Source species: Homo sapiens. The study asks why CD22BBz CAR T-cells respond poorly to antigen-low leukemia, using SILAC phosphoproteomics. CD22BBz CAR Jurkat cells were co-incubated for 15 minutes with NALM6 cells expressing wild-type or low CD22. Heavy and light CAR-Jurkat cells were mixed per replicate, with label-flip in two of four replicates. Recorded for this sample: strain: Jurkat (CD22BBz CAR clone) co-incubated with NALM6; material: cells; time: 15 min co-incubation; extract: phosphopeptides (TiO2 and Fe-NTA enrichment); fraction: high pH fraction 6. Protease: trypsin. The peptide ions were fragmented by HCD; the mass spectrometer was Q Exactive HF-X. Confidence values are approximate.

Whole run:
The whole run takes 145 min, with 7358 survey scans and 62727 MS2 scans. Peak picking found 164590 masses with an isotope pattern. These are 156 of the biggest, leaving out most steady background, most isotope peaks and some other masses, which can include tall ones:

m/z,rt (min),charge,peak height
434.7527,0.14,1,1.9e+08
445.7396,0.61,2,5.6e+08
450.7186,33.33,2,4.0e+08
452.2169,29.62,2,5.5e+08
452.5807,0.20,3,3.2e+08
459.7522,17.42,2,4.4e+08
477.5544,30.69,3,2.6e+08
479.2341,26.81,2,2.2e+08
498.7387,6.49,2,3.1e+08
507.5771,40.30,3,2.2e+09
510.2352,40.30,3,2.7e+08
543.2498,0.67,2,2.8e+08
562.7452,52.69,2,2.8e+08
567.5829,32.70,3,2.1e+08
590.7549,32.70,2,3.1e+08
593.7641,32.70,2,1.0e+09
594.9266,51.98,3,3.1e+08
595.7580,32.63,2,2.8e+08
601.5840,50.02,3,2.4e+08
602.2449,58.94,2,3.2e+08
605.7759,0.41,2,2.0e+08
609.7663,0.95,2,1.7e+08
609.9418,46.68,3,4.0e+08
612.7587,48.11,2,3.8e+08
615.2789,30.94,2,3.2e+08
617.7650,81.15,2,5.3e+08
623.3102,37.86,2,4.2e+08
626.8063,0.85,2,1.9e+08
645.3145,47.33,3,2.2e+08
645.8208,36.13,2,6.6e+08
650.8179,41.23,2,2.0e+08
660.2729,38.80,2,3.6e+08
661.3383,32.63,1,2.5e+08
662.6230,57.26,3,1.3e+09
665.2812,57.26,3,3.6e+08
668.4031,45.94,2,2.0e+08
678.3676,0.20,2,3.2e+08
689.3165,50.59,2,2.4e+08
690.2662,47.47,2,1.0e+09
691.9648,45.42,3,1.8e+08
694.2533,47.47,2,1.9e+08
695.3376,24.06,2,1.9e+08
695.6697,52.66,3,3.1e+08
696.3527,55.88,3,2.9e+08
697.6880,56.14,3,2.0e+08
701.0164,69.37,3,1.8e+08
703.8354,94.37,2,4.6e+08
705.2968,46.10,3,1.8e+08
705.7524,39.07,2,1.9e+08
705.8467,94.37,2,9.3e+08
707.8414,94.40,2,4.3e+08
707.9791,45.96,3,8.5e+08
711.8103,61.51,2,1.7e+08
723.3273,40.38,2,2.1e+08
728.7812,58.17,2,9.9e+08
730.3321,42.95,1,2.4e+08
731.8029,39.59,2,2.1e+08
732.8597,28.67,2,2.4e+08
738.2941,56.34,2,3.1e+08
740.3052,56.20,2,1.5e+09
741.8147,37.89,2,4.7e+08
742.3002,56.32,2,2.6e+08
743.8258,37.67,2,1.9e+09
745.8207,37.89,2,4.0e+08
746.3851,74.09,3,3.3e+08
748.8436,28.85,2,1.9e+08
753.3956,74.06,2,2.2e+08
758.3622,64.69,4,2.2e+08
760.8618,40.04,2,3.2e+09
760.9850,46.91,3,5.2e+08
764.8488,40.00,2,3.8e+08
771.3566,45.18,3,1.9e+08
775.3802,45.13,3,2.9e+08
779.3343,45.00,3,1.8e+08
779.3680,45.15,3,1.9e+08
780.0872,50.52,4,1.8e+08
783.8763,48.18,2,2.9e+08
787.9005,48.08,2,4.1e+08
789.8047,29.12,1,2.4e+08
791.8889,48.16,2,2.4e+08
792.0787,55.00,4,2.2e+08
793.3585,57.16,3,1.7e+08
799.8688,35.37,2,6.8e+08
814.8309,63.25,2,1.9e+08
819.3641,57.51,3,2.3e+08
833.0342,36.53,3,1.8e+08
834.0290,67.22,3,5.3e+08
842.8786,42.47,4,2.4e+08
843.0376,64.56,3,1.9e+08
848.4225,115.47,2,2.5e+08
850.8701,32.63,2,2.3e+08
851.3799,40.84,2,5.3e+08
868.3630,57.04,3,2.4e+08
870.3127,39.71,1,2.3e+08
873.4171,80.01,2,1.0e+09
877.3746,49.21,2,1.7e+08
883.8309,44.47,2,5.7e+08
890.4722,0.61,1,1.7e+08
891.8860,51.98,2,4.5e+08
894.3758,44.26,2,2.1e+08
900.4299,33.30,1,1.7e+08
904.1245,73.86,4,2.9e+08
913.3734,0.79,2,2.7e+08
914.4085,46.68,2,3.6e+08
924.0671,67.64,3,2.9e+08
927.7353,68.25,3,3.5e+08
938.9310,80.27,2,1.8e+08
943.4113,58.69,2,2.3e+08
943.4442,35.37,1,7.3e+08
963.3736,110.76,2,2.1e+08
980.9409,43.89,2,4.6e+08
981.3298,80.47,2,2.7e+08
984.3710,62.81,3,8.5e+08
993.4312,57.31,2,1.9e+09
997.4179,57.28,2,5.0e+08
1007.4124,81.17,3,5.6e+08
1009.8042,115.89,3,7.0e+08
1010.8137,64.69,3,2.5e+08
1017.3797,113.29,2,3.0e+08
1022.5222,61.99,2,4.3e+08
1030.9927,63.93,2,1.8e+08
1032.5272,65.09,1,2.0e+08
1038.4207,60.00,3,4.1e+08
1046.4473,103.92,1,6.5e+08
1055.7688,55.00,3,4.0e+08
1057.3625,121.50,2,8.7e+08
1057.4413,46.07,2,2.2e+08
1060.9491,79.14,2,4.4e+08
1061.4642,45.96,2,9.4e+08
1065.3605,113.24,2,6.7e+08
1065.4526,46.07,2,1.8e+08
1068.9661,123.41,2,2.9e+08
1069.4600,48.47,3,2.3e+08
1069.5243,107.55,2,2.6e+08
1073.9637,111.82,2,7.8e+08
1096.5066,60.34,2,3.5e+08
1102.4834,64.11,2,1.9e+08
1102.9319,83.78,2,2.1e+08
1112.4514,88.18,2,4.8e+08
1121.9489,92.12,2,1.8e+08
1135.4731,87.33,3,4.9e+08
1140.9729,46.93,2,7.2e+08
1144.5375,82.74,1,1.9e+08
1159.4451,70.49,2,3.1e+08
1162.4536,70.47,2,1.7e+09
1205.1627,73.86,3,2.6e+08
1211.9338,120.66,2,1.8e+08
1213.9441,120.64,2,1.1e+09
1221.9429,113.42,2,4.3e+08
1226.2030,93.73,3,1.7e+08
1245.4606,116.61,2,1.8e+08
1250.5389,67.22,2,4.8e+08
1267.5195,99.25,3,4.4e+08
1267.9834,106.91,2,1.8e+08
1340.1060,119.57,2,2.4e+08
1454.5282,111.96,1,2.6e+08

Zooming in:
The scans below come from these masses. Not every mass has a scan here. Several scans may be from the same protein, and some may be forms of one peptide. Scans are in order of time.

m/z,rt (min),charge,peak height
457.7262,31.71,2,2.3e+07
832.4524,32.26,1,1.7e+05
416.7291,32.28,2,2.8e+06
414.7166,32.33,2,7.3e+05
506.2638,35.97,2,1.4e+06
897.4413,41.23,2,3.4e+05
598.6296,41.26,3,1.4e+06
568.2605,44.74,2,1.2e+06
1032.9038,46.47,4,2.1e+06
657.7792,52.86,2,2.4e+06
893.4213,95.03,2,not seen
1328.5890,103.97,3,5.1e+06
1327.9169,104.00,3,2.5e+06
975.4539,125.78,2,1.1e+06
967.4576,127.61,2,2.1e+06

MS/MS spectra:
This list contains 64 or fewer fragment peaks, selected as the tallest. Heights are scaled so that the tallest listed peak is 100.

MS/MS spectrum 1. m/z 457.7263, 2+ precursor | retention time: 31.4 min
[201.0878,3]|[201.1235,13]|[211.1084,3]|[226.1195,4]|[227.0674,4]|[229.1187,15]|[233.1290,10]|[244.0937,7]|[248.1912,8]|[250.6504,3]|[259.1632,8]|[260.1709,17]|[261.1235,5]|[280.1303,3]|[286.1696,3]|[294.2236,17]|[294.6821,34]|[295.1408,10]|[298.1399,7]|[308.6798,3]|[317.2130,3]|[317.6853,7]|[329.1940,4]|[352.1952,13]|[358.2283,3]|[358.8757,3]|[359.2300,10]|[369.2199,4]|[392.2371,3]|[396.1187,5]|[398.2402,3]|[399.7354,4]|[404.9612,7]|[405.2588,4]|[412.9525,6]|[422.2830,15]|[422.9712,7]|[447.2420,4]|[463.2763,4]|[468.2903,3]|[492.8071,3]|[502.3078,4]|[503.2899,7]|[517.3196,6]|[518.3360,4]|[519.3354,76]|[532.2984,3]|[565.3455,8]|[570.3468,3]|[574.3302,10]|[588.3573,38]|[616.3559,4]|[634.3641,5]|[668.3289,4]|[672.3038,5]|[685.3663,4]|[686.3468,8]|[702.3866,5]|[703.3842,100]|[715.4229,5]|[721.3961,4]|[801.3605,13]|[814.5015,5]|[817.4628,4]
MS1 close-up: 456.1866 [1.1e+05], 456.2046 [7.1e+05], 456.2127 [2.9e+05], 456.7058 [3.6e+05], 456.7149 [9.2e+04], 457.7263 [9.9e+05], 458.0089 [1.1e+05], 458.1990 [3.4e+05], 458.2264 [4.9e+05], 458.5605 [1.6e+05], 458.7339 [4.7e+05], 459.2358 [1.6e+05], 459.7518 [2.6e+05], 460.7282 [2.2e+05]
Fragment assignments: a2+ 201.12, b2-H2O+ 211.11, int. PQ 226.12, b2+ 229.12, y4++ 260.17, y2+ 294.22, y5-H3PO4++ 294.68, b3-H3PO4+ 298.14, y6-H3PO4++ 352.20, b3+ 396.12, y3-NH3+ 405.26, y3+ 422.28, y4-NH3+ 502.31, y4+ 519.34, y5-H3PO4+ 588.36, y5-H2O+ 668.33, y6-H3PO4+ 703.38, y6+ 801.36
Interpretation: LDS[+79.9663]PQIR[+6.0201]
Probability: 0.99
Source protein: SLIT-ROBO Rho GTPase-activating protein 2 (SRGAP2, O75044)

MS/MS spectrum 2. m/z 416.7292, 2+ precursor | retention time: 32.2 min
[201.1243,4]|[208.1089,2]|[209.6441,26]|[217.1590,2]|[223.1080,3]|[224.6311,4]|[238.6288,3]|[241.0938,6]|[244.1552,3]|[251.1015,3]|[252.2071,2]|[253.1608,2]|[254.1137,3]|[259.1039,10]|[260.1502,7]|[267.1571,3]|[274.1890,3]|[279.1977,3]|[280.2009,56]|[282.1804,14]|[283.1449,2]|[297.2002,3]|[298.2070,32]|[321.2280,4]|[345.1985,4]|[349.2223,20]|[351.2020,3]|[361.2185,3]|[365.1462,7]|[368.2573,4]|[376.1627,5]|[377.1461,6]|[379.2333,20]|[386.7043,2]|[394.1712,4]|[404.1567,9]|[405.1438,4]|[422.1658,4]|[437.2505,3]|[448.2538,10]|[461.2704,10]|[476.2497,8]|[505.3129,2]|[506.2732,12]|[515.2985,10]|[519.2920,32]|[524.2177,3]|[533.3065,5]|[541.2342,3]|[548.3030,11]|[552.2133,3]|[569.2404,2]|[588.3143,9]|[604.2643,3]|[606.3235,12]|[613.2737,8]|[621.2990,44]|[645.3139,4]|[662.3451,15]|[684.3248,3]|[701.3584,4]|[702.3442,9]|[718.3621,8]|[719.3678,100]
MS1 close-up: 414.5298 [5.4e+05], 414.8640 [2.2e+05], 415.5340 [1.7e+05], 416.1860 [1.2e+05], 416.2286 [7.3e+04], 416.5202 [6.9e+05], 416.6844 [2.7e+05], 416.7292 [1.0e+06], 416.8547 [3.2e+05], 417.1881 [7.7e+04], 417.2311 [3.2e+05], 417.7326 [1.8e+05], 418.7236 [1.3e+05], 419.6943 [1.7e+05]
Fragment assignments: int. GNS-H2O 241.09, int. GNS 259.10, y2+ 298.21, int. NSY 365.15, int. GNSY 422.17, y3+ 461.27, y4+ 548.30, y5-NH3+ 645.31, y5+ 662.35, y6-H2O+ 701.36, y6-NH3+ 702.34, y6+ 719.37
Interpretation: IGNSYFK[+4.0251]
Probability: 0.99
Source protein: Stress-induced-phosphoprotein 1 (STIP1, P31948)

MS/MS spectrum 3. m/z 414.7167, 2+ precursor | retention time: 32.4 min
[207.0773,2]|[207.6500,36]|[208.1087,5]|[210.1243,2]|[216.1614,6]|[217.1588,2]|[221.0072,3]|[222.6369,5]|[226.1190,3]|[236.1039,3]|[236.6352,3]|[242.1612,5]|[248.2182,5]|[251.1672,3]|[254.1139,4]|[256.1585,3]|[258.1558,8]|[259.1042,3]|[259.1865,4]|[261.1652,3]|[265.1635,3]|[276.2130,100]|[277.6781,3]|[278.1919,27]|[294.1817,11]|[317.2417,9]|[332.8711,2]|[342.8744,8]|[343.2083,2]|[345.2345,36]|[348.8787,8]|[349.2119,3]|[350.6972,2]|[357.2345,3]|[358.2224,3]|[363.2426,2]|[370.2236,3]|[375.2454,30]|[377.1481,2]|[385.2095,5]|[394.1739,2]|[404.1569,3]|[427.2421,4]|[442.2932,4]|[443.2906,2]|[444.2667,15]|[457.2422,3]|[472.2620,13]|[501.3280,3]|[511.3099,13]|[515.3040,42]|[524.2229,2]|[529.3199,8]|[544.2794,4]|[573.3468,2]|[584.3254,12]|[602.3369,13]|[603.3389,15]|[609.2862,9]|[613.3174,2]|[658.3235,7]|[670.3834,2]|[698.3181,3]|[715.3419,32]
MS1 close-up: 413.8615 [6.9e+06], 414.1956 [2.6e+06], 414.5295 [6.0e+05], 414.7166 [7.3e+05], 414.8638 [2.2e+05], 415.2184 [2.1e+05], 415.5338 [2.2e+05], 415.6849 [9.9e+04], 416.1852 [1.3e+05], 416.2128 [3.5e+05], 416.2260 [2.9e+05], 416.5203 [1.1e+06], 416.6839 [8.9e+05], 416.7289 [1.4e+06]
Against scan 2, this peptide measures about 4.02 Da lighter. Moved by the same mass: that scan's y2+ to 294.18, y3+ to 457.24, y4+ to 544.28, y5+ to 658.32, y6+ to 715.34.
Fragment assignments: y2+ 294.18, y3+ 457.24, y4+ 544.28, y5+ 658.32, y6-NH3+ 698.32, y6+ 715.34
Interpretation: IGNSYFK
Probability: 0.85
Source protein: Stress-induced-phosphoprotein 1 (STIP1, P31948)

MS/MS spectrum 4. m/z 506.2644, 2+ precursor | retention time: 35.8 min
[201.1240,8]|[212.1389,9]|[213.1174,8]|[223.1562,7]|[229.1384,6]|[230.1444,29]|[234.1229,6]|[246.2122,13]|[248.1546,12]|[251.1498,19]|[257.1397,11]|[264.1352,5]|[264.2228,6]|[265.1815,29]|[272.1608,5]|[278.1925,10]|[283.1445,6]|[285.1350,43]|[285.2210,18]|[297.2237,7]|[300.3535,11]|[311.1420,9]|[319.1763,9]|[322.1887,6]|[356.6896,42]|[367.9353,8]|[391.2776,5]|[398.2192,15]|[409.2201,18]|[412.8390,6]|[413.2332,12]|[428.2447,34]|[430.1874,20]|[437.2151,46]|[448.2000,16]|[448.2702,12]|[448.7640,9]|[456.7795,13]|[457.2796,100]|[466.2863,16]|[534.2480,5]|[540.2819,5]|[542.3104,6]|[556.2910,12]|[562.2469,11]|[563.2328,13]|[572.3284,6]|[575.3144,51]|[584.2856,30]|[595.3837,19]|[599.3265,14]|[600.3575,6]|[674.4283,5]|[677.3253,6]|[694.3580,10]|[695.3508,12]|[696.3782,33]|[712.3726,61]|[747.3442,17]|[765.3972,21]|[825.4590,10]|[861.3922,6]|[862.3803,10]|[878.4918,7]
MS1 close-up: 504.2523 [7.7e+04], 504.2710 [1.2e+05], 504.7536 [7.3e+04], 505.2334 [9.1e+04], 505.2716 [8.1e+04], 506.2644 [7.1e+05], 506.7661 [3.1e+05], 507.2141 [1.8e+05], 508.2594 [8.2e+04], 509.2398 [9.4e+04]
Fragment assignments: y2-NH3+ 248.15, y2+ 265.18, a3+ 272.16, int. AIH 322.19, y5++ 356.69, int. IHF 398.22, a4+ 409.22, y6++ 413.23, y3+ 428.24, b4+ 437.22, int. HFY 448.20, a5+ 556.29, y4+ 575.31, b5+ 584.29, y5-NH3+ 695.35, y5+ 712.37, b6+ 747.34, y6+ 825.46, b7+ 861.39
Interpretation: DAIHFYNK[+4.0251]
Probability: 0.99
Source protein: Stress-induced-phosphoprotein 1 (STIP1, P31948)

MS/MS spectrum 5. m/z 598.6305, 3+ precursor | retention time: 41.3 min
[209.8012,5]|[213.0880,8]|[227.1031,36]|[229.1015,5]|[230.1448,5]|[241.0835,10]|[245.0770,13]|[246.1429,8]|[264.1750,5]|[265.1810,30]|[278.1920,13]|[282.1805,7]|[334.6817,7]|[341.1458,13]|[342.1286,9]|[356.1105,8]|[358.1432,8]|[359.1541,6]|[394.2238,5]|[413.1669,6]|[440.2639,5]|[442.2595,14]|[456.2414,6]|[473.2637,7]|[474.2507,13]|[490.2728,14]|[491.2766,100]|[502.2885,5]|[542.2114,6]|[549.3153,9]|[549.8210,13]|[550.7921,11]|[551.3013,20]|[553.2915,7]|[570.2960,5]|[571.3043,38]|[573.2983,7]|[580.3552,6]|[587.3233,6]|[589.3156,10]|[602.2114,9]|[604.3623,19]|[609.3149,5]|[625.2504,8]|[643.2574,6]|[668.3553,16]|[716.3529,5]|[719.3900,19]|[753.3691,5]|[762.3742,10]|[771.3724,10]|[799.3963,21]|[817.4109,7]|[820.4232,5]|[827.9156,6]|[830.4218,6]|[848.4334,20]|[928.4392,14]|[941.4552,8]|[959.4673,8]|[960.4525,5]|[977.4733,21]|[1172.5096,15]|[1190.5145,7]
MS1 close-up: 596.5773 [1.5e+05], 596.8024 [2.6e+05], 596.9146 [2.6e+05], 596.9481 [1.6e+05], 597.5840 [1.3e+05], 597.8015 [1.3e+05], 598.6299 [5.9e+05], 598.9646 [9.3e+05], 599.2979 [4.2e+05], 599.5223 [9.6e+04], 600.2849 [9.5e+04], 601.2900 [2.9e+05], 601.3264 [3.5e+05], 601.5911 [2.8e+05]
Fragment assignments: b2-H2O+ 213.09, int. PE 227.10, int. PM 229.10, int. ED 245.08, y4++ 246.14, y2+ 265.18, b6-H2O++ 334.68, int. PEN 341.15, int. EPM 358.14, y3+ 394.22, b4-H2O+ 442.26, y4-H2O+ 473.26, y4-NH3+ 474.25, y4+ 491.28, b5-H2O+ 571.30, b5+ 589.32, int. PMEED 602.21, y5+ 604.36, b6-H2O+ 668.36, y6+ 719.39, b7-H2O+ 799.40, b7+ 817.41, y7-H2O+ 830.42, y7+ 848.43, b8-H2O+ 928.44, y8-H2O+ 959.47, y8-NH3+ 960.45, y8+ 977.47, b10-H2O+ 1172.51, b10+ 1190.51
Interpretation: ETK[+4.0251]PEPMEEDLPENK[+4.0251]
Probability: 0.99
Source protein: Stress-induced-phosphoprotein 1 (STIP1, P31948)

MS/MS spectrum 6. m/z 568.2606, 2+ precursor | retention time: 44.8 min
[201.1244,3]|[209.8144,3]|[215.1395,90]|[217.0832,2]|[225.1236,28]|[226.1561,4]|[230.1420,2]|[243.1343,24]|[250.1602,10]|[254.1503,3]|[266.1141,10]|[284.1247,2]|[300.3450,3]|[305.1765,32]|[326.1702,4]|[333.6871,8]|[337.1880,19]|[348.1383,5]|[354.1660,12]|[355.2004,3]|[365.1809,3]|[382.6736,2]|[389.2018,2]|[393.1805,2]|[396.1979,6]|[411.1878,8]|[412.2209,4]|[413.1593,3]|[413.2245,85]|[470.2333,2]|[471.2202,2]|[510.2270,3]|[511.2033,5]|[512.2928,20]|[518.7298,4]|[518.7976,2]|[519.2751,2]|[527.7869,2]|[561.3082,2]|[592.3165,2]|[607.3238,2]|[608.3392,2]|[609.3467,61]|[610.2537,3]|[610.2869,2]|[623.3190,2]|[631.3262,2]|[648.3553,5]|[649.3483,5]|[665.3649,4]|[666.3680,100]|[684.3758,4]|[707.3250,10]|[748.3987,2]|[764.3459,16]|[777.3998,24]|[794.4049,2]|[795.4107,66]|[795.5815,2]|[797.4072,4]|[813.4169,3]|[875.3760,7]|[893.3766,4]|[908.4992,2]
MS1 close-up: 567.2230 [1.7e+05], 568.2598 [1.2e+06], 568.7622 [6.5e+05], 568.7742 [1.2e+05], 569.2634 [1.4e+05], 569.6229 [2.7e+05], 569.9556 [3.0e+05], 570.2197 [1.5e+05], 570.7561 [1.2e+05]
Fragment assignments: a2+ 215.14, b2-H2O+ 225.12, b2+ 243.13, y2-H3PO4+ 250.16, int. GPV 254.15, int. EGP-H2O 266.11, int. EGP 284.12, y5-H3PO4++ 305.18, y6-H3PO4++ 333.69, y2+ 348.14, y5++ 354.17, y6++ 382.67, b4-H2O+ 411.19, y3-H3PO4+ 413.22, y3+ 511.20, y4-H3PO4+ 512.29, prec-H3PO4++ 519.28, y5-H3PO4+ 609.35, y6-H3PO4+ 666.37, y5+ 707.33, y6+ 764.35, y7-H3PO4+ 795.41, y7-H2O+ 875.38, y8-H3PO4+ 908.50
Interpretation: ELEGPVYS[+79.9663]R[+6.0201]
Probability: 0.99
Source protein: SLIT-ROBO Rho GTPase-activating protein 2 (SRGAP2, O75044)

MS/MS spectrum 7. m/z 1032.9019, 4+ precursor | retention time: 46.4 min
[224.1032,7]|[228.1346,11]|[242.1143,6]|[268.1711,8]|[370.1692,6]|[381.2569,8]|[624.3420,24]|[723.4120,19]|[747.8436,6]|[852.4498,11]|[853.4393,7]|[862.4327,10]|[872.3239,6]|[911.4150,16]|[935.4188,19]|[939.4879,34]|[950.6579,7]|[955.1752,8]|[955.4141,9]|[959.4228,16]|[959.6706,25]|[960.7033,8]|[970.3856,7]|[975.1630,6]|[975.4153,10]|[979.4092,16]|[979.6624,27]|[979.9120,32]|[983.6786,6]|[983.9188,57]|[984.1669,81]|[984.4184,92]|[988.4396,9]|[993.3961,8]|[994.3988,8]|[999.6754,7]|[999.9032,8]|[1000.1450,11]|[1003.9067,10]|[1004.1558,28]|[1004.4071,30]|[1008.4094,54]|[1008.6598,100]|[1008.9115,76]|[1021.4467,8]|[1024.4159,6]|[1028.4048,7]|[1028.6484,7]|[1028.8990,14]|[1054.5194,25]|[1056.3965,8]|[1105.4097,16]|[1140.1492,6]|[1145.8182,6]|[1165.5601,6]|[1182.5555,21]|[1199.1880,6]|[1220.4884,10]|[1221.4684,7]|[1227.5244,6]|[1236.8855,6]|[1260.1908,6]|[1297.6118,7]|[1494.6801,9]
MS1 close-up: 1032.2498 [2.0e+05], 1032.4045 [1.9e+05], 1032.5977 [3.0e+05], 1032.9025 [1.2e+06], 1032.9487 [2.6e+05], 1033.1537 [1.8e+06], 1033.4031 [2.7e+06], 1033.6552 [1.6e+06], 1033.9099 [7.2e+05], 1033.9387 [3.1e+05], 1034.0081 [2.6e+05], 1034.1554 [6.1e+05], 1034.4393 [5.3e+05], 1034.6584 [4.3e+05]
Fragment assignments: no assignments
Interpretation: none found

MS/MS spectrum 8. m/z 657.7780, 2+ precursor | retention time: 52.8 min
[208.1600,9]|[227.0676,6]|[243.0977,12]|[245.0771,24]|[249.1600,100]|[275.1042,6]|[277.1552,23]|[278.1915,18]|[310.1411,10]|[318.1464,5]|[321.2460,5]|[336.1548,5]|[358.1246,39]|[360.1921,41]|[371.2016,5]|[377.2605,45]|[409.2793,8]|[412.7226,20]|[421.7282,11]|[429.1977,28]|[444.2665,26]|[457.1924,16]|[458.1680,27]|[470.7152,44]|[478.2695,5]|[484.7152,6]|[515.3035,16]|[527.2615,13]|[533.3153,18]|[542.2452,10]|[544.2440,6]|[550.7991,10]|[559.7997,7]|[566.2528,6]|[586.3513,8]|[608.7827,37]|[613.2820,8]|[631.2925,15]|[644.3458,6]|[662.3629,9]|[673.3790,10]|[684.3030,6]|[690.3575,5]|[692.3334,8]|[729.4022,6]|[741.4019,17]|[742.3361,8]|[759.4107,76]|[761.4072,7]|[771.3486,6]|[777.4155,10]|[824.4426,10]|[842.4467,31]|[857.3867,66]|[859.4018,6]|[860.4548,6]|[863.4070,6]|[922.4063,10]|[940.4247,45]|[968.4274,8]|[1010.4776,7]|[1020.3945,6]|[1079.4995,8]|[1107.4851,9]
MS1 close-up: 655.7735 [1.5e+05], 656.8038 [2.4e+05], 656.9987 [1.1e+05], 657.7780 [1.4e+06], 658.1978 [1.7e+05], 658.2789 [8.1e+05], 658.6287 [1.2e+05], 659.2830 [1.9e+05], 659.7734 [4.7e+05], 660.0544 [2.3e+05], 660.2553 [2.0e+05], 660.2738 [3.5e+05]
Fragment assignments: a2+ 249.16, b2+ 277.16, b3-H3PO4+ 360.19, y3+ 377.26, y7++ 429.20, b3+ 458.17, y8-H3PO4++ 470.72, y9-H3PO4++ 527.26, y5-H3PO4+ 533.32, y5-H2O+ 613.28, y5+ 631.29, y6-H3PO4+ 662.36, y7-H3PO4+ 759.41, y7+ 857.39, y8-H3PO4+ 940.42, y8-H2O+ 1020.39
Interpretation: YIT[+79.9663]PESS[+79.9663]PVR[+6.0201]
Probability: 0.80
Competing matches: YIT[+79.9663]PES[+79.9663]SPVR[+6.0201] [0.15]
The site of the modification is ambiguous.
Source protein: TBC1 domain family member 16 (TBC1D16, Q8TBP0)

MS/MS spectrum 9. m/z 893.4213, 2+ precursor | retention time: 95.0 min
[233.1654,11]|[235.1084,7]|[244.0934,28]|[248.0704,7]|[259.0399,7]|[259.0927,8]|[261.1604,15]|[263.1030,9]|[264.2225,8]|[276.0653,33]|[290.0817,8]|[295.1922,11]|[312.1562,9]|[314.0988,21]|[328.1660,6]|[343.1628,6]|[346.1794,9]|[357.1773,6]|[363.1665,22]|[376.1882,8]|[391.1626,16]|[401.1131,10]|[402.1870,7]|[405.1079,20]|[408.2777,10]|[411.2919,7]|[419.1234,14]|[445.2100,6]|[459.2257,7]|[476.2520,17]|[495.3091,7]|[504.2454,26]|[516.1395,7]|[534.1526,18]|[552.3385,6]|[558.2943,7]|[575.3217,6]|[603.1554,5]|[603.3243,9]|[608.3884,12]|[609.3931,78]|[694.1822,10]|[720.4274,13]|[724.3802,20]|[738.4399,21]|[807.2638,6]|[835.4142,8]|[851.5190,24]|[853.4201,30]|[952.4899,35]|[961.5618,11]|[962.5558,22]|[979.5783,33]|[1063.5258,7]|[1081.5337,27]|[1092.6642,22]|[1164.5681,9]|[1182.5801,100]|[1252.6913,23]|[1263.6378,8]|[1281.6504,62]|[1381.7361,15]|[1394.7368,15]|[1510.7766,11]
Fragment assignments: a2+ 248.07, y2+ 264.22, b2+ 276.07, int. PTF-H2O 328.17, int. PTF 346.18, int. C[+57.0215]EE-H2O 401.11, b3+ 405.11, y3+ 411.29, int. C[+57.0215]EE 419.12, y4-NH3+ 495.31, b4-H2O+ 516.14, b4+ 534.15, y5+ 609.39, b5+ 694.18, y6-H2O+ 720.43, y6+ 738.44, b6+ 807.26, y7+ 851.52, y8-H2O+ 961.56, y8-NH3+ 962.56, y8+ 979.58, y9+ 1092.66, y10+ 1252.69, y11+ 1381.74, y12+ 1510.78
Interpretation: DC[+57.0215]EEC[+57.0215]IQLEPTFIK[+4.0251]
Probability: 0.99
Source protein: Stress-induced-phosphoprotein 1 (STIP1, P31948)

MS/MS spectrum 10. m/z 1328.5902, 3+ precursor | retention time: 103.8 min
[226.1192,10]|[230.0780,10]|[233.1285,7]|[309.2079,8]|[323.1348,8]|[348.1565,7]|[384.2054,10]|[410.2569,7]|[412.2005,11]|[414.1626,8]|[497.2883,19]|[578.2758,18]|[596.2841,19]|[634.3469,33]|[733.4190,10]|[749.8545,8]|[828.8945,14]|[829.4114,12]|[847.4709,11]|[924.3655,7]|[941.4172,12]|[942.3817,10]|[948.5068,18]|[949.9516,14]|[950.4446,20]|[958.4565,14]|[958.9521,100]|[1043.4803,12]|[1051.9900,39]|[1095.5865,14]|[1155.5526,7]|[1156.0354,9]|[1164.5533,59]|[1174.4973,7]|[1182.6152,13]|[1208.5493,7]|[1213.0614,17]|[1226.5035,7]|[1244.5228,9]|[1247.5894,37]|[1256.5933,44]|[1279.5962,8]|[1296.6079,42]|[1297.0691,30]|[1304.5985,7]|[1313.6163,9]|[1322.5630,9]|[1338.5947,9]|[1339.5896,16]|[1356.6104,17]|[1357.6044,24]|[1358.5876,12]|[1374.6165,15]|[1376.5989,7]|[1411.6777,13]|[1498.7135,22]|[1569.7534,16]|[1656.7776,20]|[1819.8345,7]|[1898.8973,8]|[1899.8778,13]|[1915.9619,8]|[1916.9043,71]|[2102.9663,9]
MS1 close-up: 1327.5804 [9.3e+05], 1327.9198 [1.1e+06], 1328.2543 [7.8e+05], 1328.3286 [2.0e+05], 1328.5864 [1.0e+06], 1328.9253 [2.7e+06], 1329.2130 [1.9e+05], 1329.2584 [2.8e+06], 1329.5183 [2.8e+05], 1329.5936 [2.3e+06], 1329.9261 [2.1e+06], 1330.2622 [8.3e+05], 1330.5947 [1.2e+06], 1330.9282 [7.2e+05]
Fragment assignments: int. PGA 226.12, b2+ 230.08, y3+ 309.21, int. PYS 348.16, y4+ 410.26, int. PGAW 412.20, b4-H2O+ 414.16, y5+ 497.29, int. PSPGAW 596.28, y6+ 634.35, y7+ 733.42, y14++ 749.85, y16++ 828.89, y8+ 847.47, y9+ 948.51, y18-H2O++ 949.95, y18-NH3++ 950.44, y18++ 958.95, y19-NH3++ 1043.48, y19++ 1051.99, y10+ 1095.59, y22-H2O++ 1155.55, y22-NH3++ 1156.04, y22++ 1164.55, b12-H3PO4+ 1174.50, y11+ 1182.62, y24-H2O++ 1247.59, y24++ 1256.59, b14-H3PO4+ 1374.62, y13+ 1411.68, y14+ 1498.71, y15+ 1569.75, y16+ 1656.78, y17+ 1819.83, y18-H2O+ 1898.90, y18-NH3+ 1899.88, y18+ 1916.90, y19+ 2102.97
Interpretation: DNTTGSNS[+79.9663]SLNTSLPSPGAWPYSASDNSFTNVHSTSAK[+4.0251]
Probability: 0.15
Competing matches: DNTTGS[+79.9663]NSSLNTSLPSPGAWPYSASDNSFTNVHSTSAK[+4.0251] [0.15]; DNTTGSNSS[+79.9663]LNTSLPSPGAWPYSASDNSFTNVHSTSAK[+4.0251] [0.15]; DNTT[+79.9663]GSNSSLNTSLPSPGAWPYSASDNSFTNVHSTSAK[+4.0251] [0.15]
The site of the modification is ambiguous.
Source protein: Trinucleotide repeat-containing gene 6B protein (TNRC6B, Q9UPQ9), if the peptide is right

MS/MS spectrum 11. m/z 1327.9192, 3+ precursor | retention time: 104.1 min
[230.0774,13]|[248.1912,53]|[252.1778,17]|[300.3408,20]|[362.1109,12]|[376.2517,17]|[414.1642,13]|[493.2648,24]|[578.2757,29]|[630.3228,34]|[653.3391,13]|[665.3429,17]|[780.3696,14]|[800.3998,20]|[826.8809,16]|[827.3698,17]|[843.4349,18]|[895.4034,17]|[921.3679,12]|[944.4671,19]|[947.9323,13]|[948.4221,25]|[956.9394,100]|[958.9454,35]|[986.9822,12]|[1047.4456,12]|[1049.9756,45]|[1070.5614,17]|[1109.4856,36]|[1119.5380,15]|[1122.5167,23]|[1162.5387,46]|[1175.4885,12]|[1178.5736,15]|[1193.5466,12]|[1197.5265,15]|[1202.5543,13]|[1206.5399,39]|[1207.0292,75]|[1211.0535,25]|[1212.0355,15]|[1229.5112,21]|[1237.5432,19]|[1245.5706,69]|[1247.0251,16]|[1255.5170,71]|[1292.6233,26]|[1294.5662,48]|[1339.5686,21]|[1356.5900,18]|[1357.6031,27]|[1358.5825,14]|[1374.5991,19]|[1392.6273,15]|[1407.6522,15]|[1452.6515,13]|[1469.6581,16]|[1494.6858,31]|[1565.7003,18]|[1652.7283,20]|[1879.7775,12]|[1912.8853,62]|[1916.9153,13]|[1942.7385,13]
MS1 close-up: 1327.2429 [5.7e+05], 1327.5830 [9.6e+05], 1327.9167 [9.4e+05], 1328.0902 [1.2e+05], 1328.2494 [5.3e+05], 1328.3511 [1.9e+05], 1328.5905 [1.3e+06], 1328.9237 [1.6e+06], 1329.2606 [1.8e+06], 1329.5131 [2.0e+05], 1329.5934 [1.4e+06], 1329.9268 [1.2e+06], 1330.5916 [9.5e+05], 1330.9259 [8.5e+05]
Fragment assignments: b2+ 230.08, int. PS[+79.9663]P 362.11, b4-H2O+ 414.16, y5+ 493.26, y6+ 630.32, y16++ 826.88, y8+ 843.43, y9+ 944.47, y18-H2O++ 947.93, y18-NH3++ 948.42, y18++ 956.94, y19++ 1049.98, y22++ 1162.54, b12-NH3+ 1175.49, y11+ 1178.57, y24-H3PO4++ 1245.57, y12+ 1292.62, y24++ 1294.57, b14-H2O+ 1374.60, b14+ 1392.63, y13+ 1407.65, y14+ 1494.69, y15+ 1565.70, y16+ 1652.73, y18+ 1912.89
Interpretation: DNTTGSNSSLNTSLPS[+79.9663]PGAWPYSASDNSFTNVHSTSAK at M+2
Probability: 0.90
Source protein: Trinucleotide repeat-containing gene 6B protein (TNRC6B, Q9UPQ9)

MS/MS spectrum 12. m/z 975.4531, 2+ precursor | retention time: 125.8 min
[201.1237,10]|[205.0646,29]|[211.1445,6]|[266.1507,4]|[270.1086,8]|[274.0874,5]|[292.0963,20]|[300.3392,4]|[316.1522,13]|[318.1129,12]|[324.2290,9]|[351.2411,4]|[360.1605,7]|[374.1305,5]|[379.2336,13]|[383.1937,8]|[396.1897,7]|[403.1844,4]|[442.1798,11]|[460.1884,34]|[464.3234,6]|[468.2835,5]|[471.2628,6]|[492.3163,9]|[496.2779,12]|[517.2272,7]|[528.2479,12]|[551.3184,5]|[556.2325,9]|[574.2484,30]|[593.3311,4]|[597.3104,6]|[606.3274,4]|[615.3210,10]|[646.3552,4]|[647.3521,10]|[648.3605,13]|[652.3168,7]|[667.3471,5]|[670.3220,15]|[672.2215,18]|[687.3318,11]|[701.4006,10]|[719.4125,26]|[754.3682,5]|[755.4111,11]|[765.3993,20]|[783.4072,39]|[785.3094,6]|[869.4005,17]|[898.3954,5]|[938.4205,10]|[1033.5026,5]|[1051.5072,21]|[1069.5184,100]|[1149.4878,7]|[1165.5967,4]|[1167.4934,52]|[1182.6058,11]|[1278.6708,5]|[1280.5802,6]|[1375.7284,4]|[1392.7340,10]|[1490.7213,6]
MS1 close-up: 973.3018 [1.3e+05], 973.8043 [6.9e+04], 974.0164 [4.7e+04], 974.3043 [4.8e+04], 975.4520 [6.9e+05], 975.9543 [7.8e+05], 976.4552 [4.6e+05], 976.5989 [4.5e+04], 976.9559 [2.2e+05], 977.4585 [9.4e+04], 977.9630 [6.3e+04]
Fragment assignments: y2-H3PO4+ 201.12, b2+ 205.06, int. PL 211.14, int. PAP 266.15, int. PGD 270.11, b3-H2O+ 274.09, b3+ 292.10, y3-H3PO4+ 316.15, int. PLL 324.23, int. PAPL 379.23, int. LPGD 383.19, b5-CH4SO+ 396.19, y4-H3PO4+ 403.18, b5-H2O+ 442.18, b5+ 460.19, int. PAPLL 492.32, int. PGDLL 496.28, y6-H3PO4+ 517.23, y7-H3PO4+ 574.25, int. PLLPGD 593.33, b7-CH4SO+ 606.33, b7-H2O+ 652.32, b7+ 670.32, y7+ 672.22, y8-H3PO4+ 687.33, b8-CH4SO+ 719.41, a8+ 755.41, b8-H2O+ 765.40, b8+ 783.41, y8+ 785.31, y9+ 898.40, y12-H3PO4+ 1069.52, y12-H2O+ 1149.49, b12+ 1165.60, y12+ 1167.49, y13-H3PO4+ 1182.61, b13+ 1278.67, y13+ 1280.58, b15+ 1392.73, y15+ 1490.72
Interpretation: M[+15.9949]GSPAPLLPGDLLGGGSDS[+79.9663]I
Probability: 0.65
Competing matches: M[+15.9949]GSPAPLLPGDLLGGGS[+79.9663]DSI [0.35]
The site of the modification is ambiguous.
Source protein: Trinucleotide repeat-containing gene 6B protein (TNRC6B, Q9UPQ9)

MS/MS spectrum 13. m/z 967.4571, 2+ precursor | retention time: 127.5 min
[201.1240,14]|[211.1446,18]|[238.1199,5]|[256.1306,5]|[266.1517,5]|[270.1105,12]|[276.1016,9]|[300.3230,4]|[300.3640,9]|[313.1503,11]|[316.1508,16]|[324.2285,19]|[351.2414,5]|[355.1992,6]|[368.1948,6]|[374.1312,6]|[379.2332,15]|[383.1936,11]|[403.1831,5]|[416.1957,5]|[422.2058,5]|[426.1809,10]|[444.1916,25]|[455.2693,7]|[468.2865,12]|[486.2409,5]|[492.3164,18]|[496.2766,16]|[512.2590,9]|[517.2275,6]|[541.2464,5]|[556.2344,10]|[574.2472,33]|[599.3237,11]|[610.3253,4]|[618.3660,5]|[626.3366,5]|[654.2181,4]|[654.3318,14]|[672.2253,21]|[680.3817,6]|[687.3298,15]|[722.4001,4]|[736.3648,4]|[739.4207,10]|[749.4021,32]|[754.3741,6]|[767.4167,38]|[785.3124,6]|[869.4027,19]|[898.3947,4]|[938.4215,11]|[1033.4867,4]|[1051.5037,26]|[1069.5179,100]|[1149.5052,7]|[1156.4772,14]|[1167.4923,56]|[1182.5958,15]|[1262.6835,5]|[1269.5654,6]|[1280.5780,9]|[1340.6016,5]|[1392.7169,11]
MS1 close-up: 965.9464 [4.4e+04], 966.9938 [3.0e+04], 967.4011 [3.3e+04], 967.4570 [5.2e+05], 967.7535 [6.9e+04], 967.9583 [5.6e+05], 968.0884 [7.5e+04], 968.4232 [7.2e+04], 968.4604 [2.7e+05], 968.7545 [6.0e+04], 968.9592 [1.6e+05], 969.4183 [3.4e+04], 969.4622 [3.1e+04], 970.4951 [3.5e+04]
Fragment assignments: y2-H3PO4+ 201.12, int. PL 211.14, int. SPA-H2O 238.12, int. SPA 256.13, int. PAP 266.15, int. PGD 270.11, b3+ 276.10, int. GSPA 313.15, y3-H3PO4+ 316.15, int. PLL 324.23, int. PAPL 379.23, int. LPGD 383.19, y4-H3PO4+ 403.18, a5+ 416.20, b5-H2O+ 426.18, b5+ 444.19, int. PAPLL 492.32, int. PGDLL 496.28, y6-H3PO4+ 517.23, b6+ 541.25, y7-H3PO4+ 574.25, a7+ 626.34, y7-H2O+ 654.22, b7+ 654.33, y7+ 672.23, y8-H3PO4+ 687.33, a8+ 739.42, b8-H2O+ 749.40, b8+ 767.42, y8+ 785.31, y9+ 898.39, y12-H3PO4+ 1069.52, y12+ 1167.49, y13-H3PO4+ 1182.60, b13+ 1262.68, y13+ 1280.58
Interpretation: MGSPAPLLPGDLLGGGSDS[+79.9663]I
Probability: 0.85
Competing matches: MGSPAPLLPGDLLGGGS[+79.9663]DSI [0.15]
The site of the modification is ambiguous.
Source protein: Trinucleotide repeat-containing gene 6B protein (TNRC6B, Q9UPQ9)

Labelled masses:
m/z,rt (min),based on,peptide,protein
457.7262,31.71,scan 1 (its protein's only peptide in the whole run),LDS[+79.9663]PQIR[+6.0201],SRGAP2 (rests on one peptide)
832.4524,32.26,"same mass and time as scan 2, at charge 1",IGNSYFK[+4.0251],STIP1
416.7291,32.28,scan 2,IGNSYFK[+4.0251],STIP1
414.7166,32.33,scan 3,IGNSYFK,STIP1
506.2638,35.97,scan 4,DAIHFYNK[+4.0251],STIP1
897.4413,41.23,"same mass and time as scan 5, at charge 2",ETK[+4.0251]PEPMEEDLPENK[+4.0251],STIP1
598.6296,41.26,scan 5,ETK[+4.0251]PEPMEEDLPENK[+4.0251],STIP1
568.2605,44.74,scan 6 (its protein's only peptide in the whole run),ELEGPVYS[+79.9663]R[+6.0201],SRGAP2 (rests on one peptide)
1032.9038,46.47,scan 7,no label,-
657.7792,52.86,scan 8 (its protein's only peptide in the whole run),YIT[+79.9663]PESS[+79.9663]PVR[+6.0201] (site uncertain),TBC1D16 (rests on one peptide)
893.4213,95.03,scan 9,DC[+57.0215]EEC[+57.0215]IQLEPTFIK[+4.0251],STIP1
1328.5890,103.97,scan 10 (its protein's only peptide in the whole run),DNTTGSNS[+79.9663]SLNTSLPSPGAWPYSASDNSFTNVHSTSAK[+4.0251] (only a guess),"TNRC6B, if the peptide is right (rests on one peptide)"
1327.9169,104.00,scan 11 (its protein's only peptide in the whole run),DNTTGSNSSLNTSLPS[+79.9663]PGAWPYSASDNSFTNVHSTSAK at M+2,TNRC6B (rests on one peptide)
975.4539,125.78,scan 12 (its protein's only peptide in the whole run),M[+15.9949]GSPAPLLPGDLLGGGSDS[+79.9663]I (site uncertain),TNRC6B (rests on one peptide)
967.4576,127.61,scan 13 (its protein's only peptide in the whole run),MGSPAPLLPGDLLGGGSDS[+79.9663]I (site uncertain),TNRC6B (rests on one peptide)

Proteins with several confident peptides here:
- Scans 1 and 6: 2 peptides of SLIT-ROBO Rho GTPase-activating protein 2 (SRGAP2, O75044). These scans cover residues 684-692 and 914-920 of its 1071 residues.
- Scans 2, 3, 4, 5 and 9: 4 peptides of Stress-induced-phosphoprotein 1 (STIP1, P31948). These scans cover residues 208-222, 306-312, 318-325 and 416-429 of its 543 residues.
- Scans 11, 12 and 13: 2 peptides of Trinucleotide repeat-containing gene 6B protein (TNRC6B, Q9UPQ9). These scans cover residues 1524-1561 and 1814-1833 of its 1833 residues. Scan 10 may belong here too.